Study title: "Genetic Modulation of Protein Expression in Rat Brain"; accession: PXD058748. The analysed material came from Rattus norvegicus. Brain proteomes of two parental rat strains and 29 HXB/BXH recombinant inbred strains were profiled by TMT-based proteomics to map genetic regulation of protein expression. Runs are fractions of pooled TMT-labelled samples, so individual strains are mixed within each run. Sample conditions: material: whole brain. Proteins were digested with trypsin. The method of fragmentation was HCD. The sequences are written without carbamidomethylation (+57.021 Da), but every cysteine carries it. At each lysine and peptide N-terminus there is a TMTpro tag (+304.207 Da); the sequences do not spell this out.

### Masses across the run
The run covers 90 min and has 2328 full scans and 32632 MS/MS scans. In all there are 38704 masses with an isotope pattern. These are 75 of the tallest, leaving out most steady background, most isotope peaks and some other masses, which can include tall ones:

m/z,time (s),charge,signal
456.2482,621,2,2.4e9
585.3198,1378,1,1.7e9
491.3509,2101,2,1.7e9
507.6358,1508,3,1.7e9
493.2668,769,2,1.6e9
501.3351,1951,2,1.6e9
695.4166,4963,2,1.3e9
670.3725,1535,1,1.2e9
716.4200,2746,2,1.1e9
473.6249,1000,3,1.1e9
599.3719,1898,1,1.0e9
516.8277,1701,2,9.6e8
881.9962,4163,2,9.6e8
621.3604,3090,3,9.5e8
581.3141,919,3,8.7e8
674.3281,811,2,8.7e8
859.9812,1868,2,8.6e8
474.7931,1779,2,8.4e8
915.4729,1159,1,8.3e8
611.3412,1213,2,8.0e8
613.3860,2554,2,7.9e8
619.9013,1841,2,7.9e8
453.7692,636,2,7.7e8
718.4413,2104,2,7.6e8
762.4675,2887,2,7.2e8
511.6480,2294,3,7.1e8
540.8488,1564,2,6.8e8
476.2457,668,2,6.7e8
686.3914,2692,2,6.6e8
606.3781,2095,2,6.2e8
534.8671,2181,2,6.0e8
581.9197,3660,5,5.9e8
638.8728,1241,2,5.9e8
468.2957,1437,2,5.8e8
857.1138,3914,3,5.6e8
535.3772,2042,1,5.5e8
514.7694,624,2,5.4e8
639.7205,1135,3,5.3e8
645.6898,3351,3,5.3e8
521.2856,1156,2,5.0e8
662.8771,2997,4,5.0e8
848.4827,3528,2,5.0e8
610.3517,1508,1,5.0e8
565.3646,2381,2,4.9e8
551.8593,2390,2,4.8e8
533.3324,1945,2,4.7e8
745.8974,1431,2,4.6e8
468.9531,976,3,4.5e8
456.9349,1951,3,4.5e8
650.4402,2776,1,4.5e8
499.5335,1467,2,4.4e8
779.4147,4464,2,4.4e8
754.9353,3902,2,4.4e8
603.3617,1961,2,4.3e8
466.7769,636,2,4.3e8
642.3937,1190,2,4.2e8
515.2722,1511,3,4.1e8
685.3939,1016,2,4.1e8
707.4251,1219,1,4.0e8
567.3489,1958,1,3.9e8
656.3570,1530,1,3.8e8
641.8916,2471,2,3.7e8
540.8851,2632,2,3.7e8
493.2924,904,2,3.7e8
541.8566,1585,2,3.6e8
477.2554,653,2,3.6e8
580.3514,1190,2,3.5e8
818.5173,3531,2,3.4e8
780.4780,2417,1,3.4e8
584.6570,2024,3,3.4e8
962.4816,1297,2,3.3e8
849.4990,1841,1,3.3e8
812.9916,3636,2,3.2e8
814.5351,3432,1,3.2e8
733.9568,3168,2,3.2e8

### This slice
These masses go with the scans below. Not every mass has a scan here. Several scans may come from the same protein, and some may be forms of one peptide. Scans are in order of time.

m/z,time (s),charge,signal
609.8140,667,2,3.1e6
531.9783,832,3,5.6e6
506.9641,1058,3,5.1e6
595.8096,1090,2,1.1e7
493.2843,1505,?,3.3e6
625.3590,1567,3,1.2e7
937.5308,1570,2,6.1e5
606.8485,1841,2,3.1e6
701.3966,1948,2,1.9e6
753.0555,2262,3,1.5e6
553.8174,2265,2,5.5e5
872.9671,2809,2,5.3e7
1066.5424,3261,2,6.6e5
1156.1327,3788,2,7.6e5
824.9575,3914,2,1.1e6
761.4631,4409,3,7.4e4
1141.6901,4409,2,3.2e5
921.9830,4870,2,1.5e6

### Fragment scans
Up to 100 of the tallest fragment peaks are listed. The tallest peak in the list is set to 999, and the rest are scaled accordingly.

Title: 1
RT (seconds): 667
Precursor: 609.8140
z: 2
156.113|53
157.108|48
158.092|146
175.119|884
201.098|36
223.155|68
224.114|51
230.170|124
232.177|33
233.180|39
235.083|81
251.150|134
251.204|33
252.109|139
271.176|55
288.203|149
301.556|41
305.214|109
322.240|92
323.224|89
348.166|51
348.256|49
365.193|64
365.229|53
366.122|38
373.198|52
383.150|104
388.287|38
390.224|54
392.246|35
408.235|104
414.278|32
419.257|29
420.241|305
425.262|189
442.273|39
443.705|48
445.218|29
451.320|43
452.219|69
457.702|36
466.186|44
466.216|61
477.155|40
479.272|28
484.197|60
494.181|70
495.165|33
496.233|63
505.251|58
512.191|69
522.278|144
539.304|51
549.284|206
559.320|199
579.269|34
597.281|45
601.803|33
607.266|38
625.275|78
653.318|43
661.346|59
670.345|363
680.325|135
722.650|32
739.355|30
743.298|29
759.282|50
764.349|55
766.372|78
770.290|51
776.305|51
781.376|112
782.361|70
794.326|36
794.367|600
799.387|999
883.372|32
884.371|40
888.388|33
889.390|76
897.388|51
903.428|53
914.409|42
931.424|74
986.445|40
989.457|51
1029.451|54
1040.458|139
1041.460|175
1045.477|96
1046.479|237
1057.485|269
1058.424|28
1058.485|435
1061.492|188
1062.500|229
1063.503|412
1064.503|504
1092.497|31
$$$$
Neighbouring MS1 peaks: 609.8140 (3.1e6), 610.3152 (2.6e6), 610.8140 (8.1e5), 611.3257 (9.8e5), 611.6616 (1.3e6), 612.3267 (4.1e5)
Call: DEMNHLR
Certainty: very high
Source protein: Choline/ethanolamine kinase (Chkb, O54783)
Fragment ions: y1-H2O (157.108), y1-NH3 (158.092), y1 (175.119), internal HL-CO (223.155), internal NH-CO (224.114), internal HL (251.150), internal NH (252.109), y2-NH3 (271.176), y2 (288.203), tag ion (305.214), internal NHL (365.193), internal MNH (383.150), a1 (392.246), y3-NH3 (408.235), b1 (420.241), y3 (425.262), b5-NH3²⁺ (457.702), b5²⁺ (466.216), internal MNHL (496.233), internal EMNH (512.191), y4-NH3 (522.278), y4 (539.304), b2 (549.284), y5-NH3 (653.318), y5 (670.345), b3 (680.325), a4 (766.372), y6-H2O (781.376), y6-NH3 (782.361), b4 (794.367), y6 (799.387), a5 (903.428), b5 (931.424)

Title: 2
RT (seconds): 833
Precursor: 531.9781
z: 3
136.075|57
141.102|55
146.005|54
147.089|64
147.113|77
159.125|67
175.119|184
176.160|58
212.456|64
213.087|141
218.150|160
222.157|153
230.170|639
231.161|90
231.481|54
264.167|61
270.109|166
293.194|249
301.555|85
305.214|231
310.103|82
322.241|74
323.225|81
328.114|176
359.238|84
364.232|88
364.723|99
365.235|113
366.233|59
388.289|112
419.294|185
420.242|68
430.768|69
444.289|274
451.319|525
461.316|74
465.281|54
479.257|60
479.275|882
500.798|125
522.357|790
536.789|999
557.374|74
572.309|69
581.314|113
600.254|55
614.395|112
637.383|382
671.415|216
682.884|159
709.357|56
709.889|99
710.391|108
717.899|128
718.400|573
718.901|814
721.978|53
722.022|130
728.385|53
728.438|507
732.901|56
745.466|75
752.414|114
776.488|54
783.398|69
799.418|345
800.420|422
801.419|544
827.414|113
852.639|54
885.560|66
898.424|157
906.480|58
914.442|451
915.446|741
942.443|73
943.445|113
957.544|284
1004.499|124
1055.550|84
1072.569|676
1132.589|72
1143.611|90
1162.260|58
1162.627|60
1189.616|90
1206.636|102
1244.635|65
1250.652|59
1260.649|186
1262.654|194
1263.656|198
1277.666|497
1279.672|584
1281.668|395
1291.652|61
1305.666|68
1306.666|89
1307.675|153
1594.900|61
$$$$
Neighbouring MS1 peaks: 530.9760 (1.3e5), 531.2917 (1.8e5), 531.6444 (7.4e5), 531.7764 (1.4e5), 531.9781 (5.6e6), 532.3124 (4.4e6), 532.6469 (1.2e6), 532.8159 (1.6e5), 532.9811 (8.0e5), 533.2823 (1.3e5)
Call: RLGGGPDDAK
Certainty: very high
Source protein: non-specific serine/threonine protein kinase (Akt3, A0ABK0M2G0)
Fragment ions: b1²⁺ (231.161), internal GPD (270.109), tag ion (305.214), internal PDD (328.114), b5-H2O²⁺ (364.232), b5-NH3²⁺ (364.723), y1 (451.319), b1 (461.316), b7²⁺ (479.275), y2 (522.357), b8²⁺ (536.789), b2-NH3 (557.374), b9²⁺ (572.309), b3-NH3 (614.395), y3 (637.383), b4-NH3 (671.415), b5-NH3 (728.438), b5 (745.466), y4 (752.414), y6 (906.480), b7 (957.544), b8-NH3 (1055.550), b8 (1072.569), b9 (1143.611)

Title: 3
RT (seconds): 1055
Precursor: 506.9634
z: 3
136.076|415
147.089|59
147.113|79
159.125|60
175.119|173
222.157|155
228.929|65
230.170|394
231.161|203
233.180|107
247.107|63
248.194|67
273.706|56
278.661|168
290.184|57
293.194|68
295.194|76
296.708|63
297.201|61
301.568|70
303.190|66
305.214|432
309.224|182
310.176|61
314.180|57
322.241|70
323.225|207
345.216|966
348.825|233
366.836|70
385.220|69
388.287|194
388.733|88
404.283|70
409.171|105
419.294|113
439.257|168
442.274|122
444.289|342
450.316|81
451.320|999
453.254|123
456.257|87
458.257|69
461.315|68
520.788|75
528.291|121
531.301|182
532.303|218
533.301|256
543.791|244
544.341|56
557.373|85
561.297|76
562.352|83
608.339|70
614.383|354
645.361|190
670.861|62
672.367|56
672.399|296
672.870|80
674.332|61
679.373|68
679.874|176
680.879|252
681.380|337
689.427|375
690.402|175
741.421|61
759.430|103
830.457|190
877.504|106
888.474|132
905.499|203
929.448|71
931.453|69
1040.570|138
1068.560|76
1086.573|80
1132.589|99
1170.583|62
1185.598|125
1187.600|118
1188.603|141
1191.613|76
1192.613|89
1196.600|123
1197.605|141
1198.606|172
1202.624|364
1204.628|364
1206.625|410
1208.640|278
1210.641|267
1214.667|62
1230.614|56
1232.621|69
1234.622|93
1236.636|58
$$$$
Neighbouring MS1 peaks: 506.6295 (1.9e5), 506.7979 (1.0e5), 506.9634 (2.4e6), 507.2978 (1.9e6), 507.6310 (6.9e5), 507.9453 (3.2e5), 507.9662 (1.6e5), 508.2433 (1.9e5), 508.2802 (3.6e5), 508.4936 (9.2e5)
Call: RLDSEYK
Certainty: high
Source protein: Transmembrane protein 19 (Tmem19, Q6P726)
Fragment ions: imm. Y (136.076), b1²⁺ (231.161), tag ion (305.214), b3²⁺ (345.216), b4²⁺ (388.733), y1 (451.320), b5²⁺ (453.254), b1 (461.315), b2-NH3 (557.373), y2 (614.383), b3-NH3 (672.399), b3 (689.427), b4-NH3 (759.430), y4 (830.457), a5 (877.504), b5-NH3 (888.474), b5 (905.499), a6 (1040.570), b6 (1068.560)

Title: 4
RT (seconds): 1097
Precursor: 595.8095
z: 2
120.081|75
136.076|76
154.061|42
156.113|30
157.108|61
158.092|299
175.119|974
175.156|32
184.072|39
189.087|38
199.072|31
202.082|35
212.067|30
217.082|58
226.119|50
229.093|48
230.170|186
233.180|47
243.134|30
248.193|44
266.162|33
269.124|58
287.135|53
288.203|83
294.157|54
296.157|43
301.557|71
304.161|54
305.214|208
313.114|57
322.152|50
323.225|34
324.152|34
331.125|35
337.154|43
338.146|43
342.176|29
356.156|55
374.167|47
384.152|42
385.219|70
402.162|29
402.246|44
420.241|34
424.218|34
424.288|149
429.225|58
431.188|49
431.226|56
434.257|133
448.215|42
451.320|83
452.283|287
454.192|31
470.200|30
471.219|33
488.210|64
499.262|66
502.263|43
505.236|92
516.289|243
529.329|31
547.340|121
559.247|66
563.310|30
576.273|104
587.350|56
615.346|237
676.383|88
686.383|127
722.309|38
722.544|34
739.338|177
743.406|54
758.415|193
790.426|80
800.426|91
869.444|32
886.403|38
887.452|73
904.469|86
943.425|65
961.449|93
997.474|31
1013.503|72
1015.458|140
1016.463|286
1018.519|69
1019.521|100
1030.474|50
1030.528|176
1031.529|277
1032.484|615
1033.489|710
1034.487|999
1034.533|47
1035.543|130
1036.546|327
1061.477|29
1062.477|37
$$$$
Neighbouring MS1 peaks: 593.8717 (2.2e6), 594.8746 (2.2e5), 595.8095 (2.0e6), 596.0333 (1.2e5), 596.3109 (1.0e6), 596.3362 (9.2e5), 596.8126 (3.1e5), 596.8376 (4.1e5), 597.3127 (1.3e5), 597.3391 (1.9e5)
Call: FYAGGSER
Certainty: very high
Source protein: NSFL1 cofactor p47 (Nsfl1c, O35987)
Fragment ions: imm. F (120.081), imm. Y (136.076), y1-H2O (157.108), y1-NH3 (158.092), y1 (175.119), internal GGS-H2O (184.072), internal GGS (202.082), y2-NH3 (287.135), y2 (304.161), tag ion (305.214), internal GGSE (331.125), y3-NH3 (374.167), a1 (424.288), y4-NH3 (431.188), y4 (448.215), b1 (452.283), y5-NH3 (488.210), y5 (505.236), y6-NH3 (559.247), y6 (576.273), a2 (587.350), b2 (615.346), b3 (686.383), y7-NH3 (722.309), y7 (739.338), b4 (743.406), b5 (800.426), b6-H2O (869.444), b6 (887.452)

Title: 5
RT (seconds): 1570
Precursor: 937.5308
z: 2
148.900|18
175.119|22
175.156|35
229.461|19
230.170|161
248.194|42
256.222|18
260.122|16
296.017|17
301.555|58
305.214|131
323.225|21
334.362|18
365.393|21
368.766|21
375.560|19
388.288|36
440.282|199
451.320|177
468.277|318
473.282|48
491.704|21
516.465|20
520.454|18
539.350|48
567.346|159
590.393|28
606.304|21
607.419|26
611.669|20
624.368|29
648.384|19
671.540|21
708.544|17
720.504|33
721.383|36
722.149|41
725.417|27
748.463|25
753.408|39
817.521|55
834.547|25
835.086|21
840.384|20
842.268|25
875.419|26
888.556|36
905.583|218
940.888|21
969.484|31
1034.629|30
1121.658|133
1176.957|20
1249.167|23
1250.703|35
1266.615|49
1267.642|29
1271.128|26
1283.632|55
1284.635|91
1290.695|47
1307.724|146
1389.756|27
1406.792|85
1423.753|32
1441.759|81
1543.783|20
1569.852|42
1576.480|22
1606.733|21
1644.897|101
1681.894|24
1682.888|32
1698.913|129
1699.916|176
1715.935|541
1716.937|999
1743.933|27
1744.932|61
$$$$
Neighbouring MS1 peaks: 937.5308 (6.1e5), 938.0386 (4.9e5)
Call: YVGESEANIRK
Certainty: very high
Source protein: Vesicle-fusing ATPase (Nsf, Q9QUL6)
Fragment ions: tag ion (305.214), a1 (440.282), y1 (451.320), b1 (468.277), a2 (539.350), b2 (567.346), y2-NH3 (590.393), y2 (607.419), b3 (624.368), y3 (720.504), a4 (725.417), b4 (753.408), y4-NH3 (817.521), y4 (834.547), y5-NH3 (888.556), y5 (905.583), b6 (969.484), y6 (1034.629), y7 (1121.658), y8 (1250.703), b9 (1267.642), y9-NH3 (1290.695), y9 (1307.724), y10-NH3 (1389.756), y10 (1406.792), b10 (1423.753)

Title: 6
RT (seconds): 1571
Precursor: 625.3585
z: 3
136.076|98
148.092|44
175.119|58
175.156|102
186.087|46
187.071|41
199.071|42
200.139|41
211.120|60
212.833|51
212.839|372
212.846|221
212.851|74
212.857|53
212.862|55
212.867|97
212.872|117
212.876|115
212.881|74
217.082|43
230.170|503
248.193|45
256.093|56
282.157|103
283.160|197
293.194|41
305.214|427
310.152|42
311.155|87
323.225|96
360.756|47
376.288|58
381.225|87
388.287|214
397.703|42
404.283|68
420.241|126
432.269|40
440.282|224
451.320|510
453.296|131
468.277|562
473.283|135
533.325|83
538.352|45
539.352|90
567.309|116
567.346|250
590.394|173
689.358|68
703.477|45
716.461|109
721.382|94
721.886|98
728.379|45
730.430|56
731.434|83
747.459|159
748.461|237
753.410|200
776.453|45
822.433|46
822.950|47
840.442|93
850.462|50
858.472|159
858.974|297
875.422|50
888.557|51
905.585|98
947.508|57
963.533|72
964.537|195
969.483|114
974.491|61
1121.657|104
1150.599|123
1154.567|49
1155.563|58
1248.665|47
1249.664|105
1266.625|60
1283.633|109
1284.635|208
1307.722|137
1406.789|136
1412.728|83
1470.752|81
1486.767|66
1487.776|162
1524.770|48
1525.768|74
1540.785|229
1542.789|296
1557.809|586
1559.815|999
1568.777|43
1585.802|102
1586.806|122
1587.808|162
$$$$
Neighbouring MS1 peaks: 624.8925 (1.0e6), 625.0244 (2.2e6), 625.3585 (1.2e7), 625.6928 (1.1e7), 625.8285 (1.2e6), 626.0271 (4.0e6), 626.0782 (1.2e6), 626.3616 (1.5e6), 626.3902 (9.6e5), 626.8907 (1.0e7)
The same neutral mass as scan 5, at another charge and at about the same time. Recurring here: scan 5's b2, b4, b6, y1, y5, y7, y9 and y10.
Call: YVGESEANIRK
Certainty: very high
Source protein: Vesicle-fusing ATPase (Nsf, Q9QUL6)
Fragment ions: imm. Y (136.076), tag ion (305.214), y3²⁺ (360.756), a1 (440.282), y1 (451.320), y5²⁺ (453.296), b1 (468.277), a2 (539.352), b2 (567.346), y2-NH3 (590.394), y3-NH3 (703.477), b4 (753.410), b5-H2O (822.433), b5 (840.442), y5-NH3 (888.557), y5 (905.585), b6 (969.483), y7 (1121.657), b8 (1154.567), b8+i (1155.563), y9 (1307.722), y10 (1406.789)

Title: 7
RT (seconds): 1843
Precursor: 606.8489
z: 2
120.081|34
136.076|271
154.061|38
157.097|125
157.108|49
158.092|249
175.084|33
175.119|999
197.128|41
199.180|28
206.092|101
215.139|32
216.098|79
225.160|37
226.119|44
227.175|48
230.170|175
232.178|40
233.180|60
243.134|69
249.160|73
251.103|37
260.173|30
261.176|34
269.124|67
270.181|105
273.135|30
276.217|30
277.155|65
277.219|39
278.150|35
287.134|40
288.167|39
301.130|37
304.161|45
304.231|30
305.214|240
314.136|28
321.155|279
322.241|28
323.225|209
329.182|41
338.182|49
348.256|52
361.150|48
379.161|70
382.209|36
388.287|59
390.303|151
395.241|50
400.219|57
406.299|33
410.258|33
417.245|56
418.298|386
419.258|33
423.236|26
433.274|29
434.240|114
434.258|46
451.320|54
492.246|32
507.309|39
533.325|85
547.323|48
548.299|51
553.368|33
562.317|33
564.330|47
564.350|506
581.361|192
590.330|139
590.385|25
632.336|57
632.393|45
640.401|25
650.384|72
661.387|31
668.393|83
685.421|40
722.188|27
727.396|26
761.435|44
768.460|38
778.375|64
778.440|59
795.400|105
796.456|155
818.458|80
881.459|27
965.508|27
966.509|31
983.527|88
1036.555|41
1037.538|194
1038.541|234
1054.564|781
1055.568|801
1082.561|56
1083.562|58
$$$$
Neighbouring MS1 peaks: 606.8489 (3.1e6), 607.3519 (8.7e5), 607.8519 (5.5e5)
Call: LYSQLER
Certainty: high
Source protein: Isoform 3 of Tropomyosin alpha-3 chain (Tpm3, Q63610-3)
Fragment ions: imm. Y (136.076), y1-H2O (157.108), y1-NH3 (158.092), y1 (175.119), y2-NH3 (287.134), y2 (304.161), tag ion (305.214), internal SQL (329.182), internal YSQ-H2O (361.150), internal YSQ (379.161), a1 (390.303), y3-NH3 (400.219), y3 (417.245), b1 (418.298), internal YSQL (492.246), a2 (553.368), b2 (581.361), y5 (632.336), a3 (640.401), b3-H2O (650.384), b3 (668.393), a4 (768.460), y6-NH3 (778.375), b4-H2O (778.440), y6 (795.400), b4 (796.456)

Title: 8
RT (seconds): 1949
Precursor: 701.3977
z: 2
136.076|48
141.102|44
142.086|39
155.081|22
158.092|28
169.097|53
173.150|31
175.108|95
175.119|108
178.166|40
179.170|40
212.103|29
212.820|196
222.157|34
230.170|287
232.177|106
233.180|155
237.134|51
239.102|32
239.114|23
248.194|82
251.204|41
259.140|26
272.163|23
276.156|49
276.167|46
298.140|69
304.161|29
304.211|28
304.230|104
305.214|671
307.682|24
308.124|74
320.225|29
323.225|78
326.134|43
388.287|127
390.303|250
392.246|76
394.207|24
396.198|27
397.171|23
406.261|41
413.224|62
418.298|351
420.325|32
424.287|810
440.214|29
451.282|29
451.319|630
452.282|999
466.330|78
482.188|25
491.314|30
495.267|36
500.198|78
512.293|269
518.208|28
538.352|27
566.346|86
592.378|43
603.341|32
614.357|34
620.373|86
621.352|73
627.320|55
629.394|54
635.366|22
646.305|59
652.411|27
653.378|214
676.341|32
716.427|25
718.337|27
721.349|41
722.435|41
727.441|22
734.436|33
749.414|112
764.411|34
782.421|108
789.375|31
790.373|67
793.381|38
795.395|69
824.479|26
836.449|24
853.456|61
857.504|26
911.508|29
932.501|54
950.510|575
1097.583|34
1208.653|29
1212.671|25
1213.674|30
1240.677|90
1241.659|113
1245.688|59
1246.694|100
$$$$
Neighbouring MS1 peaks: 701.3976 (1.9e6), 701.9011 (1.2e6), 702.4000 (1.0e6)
Call: FPAESDK
Certainty: very high
Source protein: Calcium-binding and coiled-coil domain-containing protein 1 (Calcoco1, Q66HR5)
Fragment ions: internal PAE (298.140), tag ion (305.214), a1 (424.287), y1 (451.319), b1 (452.282), internal PAESD (500.198), y2 (566.346), a3 (592.378), b3 (620.373), y3-H2O (635.366), y3 (653.378), b4 (749.414), y4-H2O (764.411), y4 (782.421), b5 (836.449), y5 (853.456), y6-H2O (932.501), y6 (950.510)

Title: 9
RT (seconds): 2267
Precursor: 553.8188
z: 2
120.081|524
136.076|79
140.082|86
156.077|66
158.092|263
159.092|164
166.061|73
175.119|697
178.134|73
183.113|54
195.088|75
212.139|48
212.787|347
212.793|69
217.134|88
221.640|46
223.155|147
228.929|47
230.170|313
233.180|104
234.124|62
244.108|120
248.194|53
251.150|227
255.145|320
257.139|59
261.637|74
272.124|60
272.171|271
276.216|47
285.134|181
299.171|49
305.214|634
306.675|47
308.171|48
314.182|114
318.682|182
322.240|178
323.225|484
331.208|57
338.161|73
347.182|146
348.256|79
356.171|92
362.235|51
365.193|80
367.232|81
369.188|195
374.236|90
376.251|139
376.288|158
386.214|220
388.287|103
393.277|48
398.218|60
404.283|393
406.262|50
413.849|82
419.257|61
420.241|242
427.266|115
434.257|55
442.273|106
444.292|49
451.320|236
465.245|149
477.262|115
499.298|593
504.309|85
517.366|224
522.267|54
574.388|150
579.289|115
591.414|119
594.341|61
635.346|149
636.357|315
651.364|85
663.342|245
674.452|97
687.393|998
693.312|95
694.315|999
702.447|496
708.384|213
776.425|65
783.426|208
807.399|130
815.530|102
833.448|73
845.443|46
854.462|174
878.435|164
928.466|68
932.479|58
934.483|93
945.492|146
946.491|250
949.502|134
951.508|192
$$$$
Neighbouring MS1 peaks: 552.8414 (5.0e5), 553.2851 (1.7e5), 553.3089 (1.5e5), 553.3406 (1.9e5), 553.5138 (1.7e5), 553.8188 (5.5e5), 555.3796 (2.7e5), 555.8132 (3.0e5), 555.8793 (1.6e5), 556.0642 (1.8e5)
Call: DGWIGVR
Certainty: high
Source protein: Methionyl-tRNA formyltransferase, mitochondrial (Mtfmt, Q5I0C5)
Fragment ions: y1-NH3 (158.092), imm. W (159.092), y1 (175.119), tag ion (305.214), y3-NH3 (314.182), y3 (331.208), b1 (420.241), y4-NH3 (427.266), y4 (444.292), b2 (477.262), a3 (635.346), b3 (663.342), y6 (687.393), b4 (776.425), b5 (833.448)
Looks chimeric with: CGGDIAFHLNPR, 3+, precursor 554.29. Ions: y2 (272.171), y3 (386.214), y4 (499.298), b2 (522.267), b3 (579.289), y5 (636.357), b4 (694.315), y6 (783.426), b5 (807.399), y7 (854.462), b6 (878.435)

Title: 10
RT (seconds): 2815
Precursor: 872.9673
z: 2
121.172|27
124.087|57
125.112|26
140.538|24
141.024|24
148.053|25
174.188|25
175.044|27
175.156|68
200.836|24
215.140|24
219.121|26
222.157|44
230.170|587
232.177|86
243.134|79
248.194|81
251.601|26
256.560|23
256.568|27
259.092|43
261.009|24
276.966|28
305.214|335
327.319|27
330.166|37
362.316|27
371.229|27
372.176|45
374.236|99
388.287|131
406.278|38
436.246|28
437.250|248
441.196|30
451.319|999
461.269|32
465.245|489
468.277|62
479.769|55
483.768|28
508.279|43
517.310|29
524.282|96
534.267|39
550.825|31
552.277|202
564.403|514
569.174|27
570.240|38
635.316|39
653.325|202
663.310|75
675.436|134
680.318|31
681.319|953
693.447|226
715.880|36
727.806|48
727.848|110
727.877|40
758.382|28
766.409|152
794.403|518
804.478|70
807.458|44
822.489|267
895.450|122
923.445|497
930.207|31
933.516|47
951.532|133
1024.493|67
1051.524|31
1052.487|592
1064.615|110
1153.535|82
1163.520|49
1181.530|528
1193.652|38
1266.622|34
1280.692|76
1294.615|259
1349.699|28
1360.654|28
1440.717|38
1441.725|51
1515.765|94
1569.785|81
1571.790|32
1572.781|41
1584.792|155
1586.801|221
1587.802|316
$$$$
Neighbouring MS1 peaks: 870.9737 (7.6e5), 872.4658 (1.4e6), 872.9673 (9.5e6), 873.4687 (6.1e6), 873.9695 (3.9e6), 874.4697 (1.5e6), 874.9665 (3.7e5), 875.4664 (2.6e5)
Call: CSELEEELK
Certainty: very high
Source protein: Isoform 3 of Tropomyosin alpha-3 chain (Tpm3, Q63610-3) (or a close relative)
Fragment ions: internal EL-CO (215.140), internal EL (243.134), internal EE (259.092), tag ion (305.214), internal SEL (330.166), internal ELE (372.176), a1 (437.250), y1 (451.319), b1 (465.245), a2 (524.282), b2-H2O (534.267), b2 (552.277), y2 (564.403), a3 (653.325), b3-H2O (663.310), y3-H2O (675.436), b3 (681.319), y3 (693.447), a4 (766.409), b4 (794.403), y4-H2O (804.478), y4 (822.489), a5 (895.450), b5 (923.445), y5-H2O (933.516), y5 (951.532), a6 (1024.493), b6 (1052.487), y6 (1064.615), a7 (1153.535), b7-H2O (1163.520), b7 (1181.530), y7 (1193.652), a8 (1266.622), y8 (1280.692), b8 (1294.615)

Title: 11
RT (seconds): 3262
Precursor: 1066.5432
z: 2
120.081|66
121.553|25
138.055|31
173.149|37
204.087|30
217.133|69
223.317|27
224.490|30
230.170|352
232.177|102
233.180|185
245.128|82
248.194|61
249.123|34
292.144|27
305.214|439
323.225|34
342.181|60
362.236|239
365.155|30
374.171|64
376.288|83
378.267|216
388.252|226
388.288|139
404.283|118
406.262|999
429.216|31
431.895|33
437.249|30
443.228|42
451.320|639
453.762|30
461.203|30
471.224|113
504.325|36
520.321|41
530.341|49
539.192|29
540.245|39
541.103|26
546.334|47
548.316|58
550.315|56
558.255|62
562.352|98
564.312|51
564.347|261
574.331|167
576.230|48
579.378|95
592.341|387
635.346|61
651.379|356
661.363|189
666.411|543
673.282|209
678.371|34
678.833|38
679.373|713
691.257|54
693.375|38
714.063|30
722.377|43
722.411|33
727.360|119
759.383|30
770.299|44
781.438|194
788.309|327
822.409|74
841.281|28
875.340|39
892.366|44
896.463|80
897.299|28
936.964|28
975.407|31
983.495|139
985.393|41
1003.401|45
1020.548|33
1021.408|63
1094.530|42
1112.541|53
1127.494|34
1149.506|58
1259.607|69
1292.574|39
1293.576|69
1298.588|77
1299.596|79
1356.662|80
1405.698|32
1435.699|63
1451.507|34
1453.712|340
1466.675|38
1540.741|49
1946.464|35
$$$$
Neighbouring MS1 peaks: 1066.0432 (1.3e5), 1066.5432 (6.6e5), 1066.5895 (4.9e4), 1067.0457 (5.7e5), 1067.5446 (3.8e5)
Call: TWSPPFESDDSQK
Certainty: very high
Source protein: Insulin receptor (Insr, P15127)
Fragment ions: imm. F (120.081), internal PF-CO (217.133), internal PF (245.128), tag ion (305.214), internal PPF (342.181), internal PFE (374.171), a1 (378.267), b1 (406.262), internal SPPF (429.216), y1 (451.320), internal PFES (461.203), internal PPFE (471.224), internal PPFES (558.255), y2-NH3 (562.352), a2 (564.347), b2-H2O (574.331), internal PFESD (576.230), y2 (579.378), b2 (592.341), a3 (651.379), b3-H2O (661.363), y3 (666.411), internal PPFESD (673.282), y9²⁺ (678.833), b3 (679.373), internal PFESDD (691.257), y10²⁺ (727.360), y4 (781.438), y5 (896.463), y6 (983.495), b6 (1020.548), y7-H2O (1094.530), y7 (1112.541), y8 (1259.607), y9 (1356.662), y10-H2O (1435.699), y10 (1453.712), b10 (1466.675), y11 (1540.741)

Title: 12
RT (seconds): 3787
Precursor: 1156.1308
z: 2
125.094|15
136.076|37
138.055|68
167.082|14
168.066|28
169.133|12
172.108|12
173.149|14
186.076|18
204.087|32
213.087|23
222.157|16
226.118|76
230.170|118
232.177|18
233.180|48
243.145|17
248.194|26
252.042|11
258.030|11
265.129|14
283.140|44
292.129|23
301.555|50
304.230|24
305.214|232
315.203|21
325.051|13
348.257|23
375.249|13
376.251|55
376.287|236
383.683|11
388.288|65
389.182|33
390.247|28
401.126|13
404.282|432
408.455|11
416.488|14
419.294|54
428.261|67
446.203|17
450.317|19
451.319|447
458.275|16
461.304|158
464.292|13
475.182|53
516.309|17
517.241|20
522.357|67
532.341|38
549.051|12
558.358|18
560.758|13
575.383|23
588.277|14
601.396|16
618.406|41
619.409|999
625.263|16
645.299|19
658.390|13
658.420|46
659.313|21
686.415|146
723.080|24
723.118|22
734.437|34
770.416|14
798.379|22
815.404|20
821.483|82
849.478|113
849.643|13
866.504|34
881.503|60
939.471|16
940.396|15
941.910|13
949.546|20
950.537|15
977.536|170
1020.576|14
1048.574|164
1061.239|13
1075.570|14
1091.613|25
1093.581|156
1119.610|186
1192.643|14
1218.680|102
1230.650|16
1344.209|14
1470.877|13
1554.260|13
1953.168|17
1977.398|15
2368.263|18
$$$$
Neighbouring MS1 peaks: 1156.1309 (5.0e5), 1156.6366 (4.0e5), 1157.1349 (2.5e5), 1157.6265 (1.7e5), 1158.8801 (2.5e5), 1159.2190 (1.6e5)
Call: VGPQYQAAVPDFDPAK
Certainty: very high
Source protein: REST corepressor 1 (Predicted), isoform CRA_b (Rcor1_predicted, A6KBP7)
Fragment ions: imm. Y (136.076), internal PD (213.087), internal PQ (226.118), internal GPQ (283.140), internal QY (292.129), tag ion (305.214), a1 (376.287), internal PQY (389.182), b1 (404.282), internal GPQY (446.203), y1 (451.319), b2 (461.304), internal PDFD (475.182), internal PQYQ (517.241), y2 (522.357), b3 (558.358), internal PQYQA (588.277), y3-H2O (601.396), y3 (619.409), a4 (658.420), internal PQYQAA (659.313), b4 (686.415), y4 (734.437), a5 (821.483), b5 (849.478), y5 (881.503), a6 (949.546), b6 (977.536), a7 (1020.576), b7 (1048.574), y7-H2O (1075.570), a8 (1091.613), y7 (1093.581), b8 (1119.610), y8 (1192.643), b9 (1218.680)

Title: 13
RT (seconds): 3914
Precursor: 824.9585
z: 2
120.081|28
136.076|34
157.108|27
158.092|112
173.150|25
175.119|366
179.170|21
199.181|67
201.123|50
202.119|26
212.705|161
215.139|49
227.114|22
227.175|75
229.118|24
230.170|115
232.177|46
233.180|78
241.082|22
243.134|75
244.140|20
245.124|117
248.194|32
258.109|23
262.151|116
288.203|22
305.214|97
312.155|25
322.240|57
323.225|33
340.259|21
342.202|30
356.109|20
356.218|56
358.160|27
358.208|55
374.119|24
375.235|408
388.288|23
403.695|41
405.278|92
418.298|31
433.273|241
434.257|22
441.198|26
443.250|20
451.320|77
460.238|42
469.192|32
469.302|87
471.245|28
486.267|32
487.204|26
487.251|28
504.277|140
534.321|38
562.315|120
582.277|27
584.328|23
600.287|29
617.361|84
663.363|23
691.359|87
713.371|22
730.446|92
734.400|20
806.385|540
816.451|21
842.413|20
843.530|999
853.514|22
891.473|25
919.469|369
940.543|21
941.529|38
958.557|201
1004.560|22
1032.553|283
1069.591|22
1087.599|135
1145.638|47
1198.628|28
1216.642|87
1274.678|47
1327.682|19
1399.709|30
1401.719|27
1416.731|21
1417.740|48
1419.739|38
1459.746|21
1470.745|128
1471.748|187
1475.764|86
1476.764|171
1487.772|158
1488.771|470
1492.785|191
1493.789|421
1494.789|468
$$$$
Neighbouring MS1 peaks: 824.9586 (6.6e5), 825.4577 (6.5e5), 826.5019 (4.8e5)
Call: QEEDLLIEISR
Certainty: very high
Source protein: Choline/ethanolamine kinase (Chkb, O54783)
Fragment ions: y1-H2O (157.108), y1-NH3 (158.092), y1 (175.119), internal LL-CO (199.181), internal IS (201.123), internal IE-CO (215.139), internal LL (227.175), internal DL (229.118), internal IE (243.134), y2-H2O (244.140), y2-NH3 (245.124), y2 (262.151), tag ion (305.214), internal LLI (340.259), internal DLL (342.202), internal EED-H2O (356.109), internal LIE (356.218), internal EDL (358.160), y3-NH3 (358.208), internal EED (374.119), y3 (375.235), a1 (405.278), b1 (433.273), internal IEIS (443.250), internal LLIE (469.302), internal EDLL (471.245), y4-H2O (486.267), internal EEDL (487.204), y4-NH3 (487.251), y4 (504.277), a2 (534.321), b2 (562.315), y5 (617.361), a3 (663.363), b3 (691.359), y6 (730.446), b4 (806.385), precursor-NH3²⁺ (816.451), y7 (843.530), a5 (891.473), b5 (919.469), y8-H2O (940.543), y8-NH3 (941.529), y8 (958.557), a6 (1004.560), b6 (1032.553), y9-H2O (1069.591), y9 (1087.599), b7 (1145.638), y10-H2O (1198.628), y10 (1216.642), b8 (1274.678)

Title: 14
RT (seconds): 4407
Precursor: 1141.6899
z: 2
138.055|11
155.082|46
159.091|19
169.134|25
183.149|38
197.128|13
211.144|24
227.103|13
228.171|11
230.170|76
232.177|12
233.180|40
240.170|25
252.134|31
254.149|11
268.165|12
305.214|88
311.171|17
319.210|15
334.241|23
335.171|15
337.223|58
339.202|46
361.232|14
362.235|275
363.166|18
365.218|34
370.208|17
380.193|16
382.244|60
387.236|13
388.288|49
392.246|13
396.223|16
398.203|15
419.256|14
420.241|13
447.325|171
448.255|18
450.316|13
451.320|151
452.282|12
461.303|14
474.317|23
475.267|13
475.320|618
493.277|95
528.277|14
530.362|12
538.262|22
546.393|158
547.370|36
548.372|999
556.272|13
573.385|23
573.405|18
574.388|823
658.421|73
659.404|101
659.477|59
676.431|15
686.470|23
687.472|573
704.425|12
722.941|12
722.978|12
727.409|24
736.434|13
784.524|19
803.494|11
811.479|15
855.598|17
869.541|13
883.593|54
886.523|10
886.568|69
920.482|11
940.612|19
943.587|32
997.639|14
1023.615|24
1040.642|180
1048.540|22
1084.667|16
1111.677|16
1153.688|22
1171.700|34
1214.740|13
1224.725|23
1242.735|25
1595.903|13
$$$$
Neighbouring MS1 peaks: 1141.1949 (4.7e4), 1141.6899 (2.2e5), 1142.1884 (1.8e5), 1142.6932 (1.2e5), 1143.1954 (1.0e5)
Call: GLVLPVGGSSAPGPLQPK
Certainty: very high
Source protein: Mediator of RNA polymerase II transcription subunit 25 (Med25, A0A8I6AJG1)
Fragment ions: internal PG (155.082), internal PV-CO (169.134), internal LP-CO (183.149), internal PV (197.128), internal LP (211.144), internal PGP (252.134), internal PVG (254.149), internal GPL (268.165), tag ion (305.214), internal PVGG (311.171), a1 (334.241), internal PLQ (339.202), b1 (362.235), internal PGPL (365.218), internal GPLQ (396.223), internal PVGGS (398.203), a2 (447.325), y1 (451.320), b2 (475.320), internal PGPLQ (493.277), y2-H2O (530.362), a3 (546.393), y2 (548.372), b3 (574.388), y3-H2O (658.421), y3-NH3 (659.404), a4 (659.477), y3 (676.431), b4 (687.472), b5 (784.524), a6 (855.598), y5-NH3 (869.541), b6 (883.593), y5 (886.568), b7 (940.612), y6 (943.587), b8 (997.639), y7-NH3 (1023.615), y7 (1040.642), b9 (1084.667), y8 (1111.677), b10-H2O (1153.688), b10 (1171.700), a11 (1214.740), b11-H2O (1224.725), b11 (1242.735), y14 (1595.903)

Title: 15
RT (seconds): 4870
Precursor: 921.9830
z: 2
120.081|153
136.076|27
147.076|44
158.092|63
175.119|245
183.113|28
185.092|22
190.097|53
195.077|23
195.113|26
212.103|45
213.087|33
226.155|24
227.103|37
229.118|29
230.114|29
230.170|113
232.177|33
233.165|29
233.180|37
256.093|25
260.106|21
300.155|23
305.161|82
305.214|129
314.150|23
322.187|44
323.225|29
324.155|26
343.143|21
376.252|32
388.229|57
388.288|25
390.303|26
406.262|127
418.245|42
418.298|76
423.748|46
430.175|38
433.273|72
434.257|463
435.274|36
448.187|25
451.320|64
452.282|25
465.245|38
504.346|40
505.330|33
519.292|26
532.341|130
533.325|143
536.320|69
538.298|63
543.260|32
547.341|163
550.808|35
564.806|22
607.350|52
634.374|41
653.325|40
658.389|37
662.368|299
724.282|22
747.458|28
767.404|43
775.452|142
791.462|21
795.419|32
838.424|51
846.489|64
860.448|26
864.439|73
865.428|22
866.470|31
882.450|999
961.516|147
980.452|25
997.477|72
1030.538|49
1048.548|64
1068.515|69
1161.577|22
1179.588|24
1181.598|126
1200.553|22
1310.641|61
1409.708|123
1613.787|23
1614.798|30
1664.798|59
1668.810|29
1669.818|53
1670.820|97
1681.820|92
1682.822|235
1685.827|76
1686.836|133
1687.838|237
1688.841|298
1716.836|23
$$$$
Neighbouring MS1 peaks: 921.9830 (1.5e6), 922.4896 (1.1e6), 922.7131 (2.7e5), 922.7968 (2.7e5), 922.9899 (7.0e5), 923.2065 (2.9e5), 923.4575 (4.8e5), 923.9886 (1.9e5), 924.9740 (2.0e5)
Call: EVELADSMQTLFR
Certainty: very high
Source protein: Neurofibromin (Nf1, P97526)
Fragment ions: imm. F (120.081), y1-NH3 (158.092), y1 (175.119), internal QT-H2O (212.103), internal VE (229.118), internal QT (230.114), internal MQ (260.106), internal LAD (300.155), y2-NH3 (305.161), tag ion (305.214), y2 (322.187), a1 (406.262), y3-NH3 (418.245), b1 (434.257), y3 (435.274), internal SMQT (448.187), a2 (505.330), y4-NH3 (519.292), b2 (533.325), y4 (536.320), a3 (634.374), b3 (662.368), a4 (747.458), b4 (775.452), y6 (795.419), b5 (846.489), y7-H2O (864.439), y7-NH3 (865.428), y7 (882.450), b6 (961.516), y8-NH3 (980.452), y8 (997.477), b7-H2O (1030.538), b7 (1048.548), y9 (1068.515), b8-H2O (1161.577), b8 (1179.588), y10 (1181.598), y11 (1310.641), y12 (1409.708)

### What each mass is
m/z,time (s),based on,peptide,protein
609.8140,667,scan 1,DEMNHLR,Chkb
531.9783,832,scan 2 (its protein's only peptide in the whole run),RLGGGPDDAK,Akt3 (rests on one peptide)
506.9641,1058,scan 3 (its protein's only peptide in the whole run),RLDSEYK,Tmem19 (rests on one peptide)
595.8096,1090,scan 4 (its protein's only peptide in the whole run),FYAGGSER,Nsfl1c (rests on one peptide)
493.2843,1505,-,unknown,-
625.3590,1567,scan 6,YVGESEANIRK,Nsf
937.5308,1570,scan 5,YVGESEANIRK,Nsf
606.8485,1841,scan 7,LYSQLER,Tpm3
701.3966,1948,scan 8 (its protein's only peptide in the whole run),FPAESDK,Calcoco1 (rests on one peptide)
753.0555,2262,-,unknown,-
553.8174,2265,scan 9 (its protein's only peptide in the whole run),DGWIGVR,Mtfmt (rests on one peptide)
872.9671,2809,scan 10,CSELEEELK,Tpm3 (or a close relative)
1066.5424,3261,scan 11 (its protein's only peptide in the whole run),TWSPPFESDDSQK,Insr (rests on one peptide)
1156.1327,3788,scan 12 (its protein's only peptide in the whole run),VGPQYQAAVPDFDPAK,"REST corepressor 1 (Predicted), isoform CRA_b (A6KBP7) (rests on one peptide)"
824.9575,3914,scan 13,QEEDLLIEISR,Chkb
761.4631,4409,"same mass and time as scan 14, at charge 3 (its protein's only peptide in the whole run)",GLVLPVGGSSAPGPLQPK,Med25 (rests on one peptide)
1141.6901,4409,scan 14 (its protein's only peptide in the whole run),GLVLPVGGSSAPGPLQPK,Med25 (rests on one peptide)
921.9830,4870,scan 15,EVELADSMQTLFR,Nf1

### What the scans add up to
- Scans 1 and 13: 2 peptides of Choline/ethanolamine kinase (Chkb, O54783). These scans cover residues 220-226 and 334-344 of its 394 residues.
- Scans 7 and 10: 2 peptides of Isoform 3 of Tropomyosin alpha-3 chain (Tpm3, Q63610-3). These scans cover residues 154-162 and 224-230 of its 247 residues. 1 of the peptides could also come from a close relative.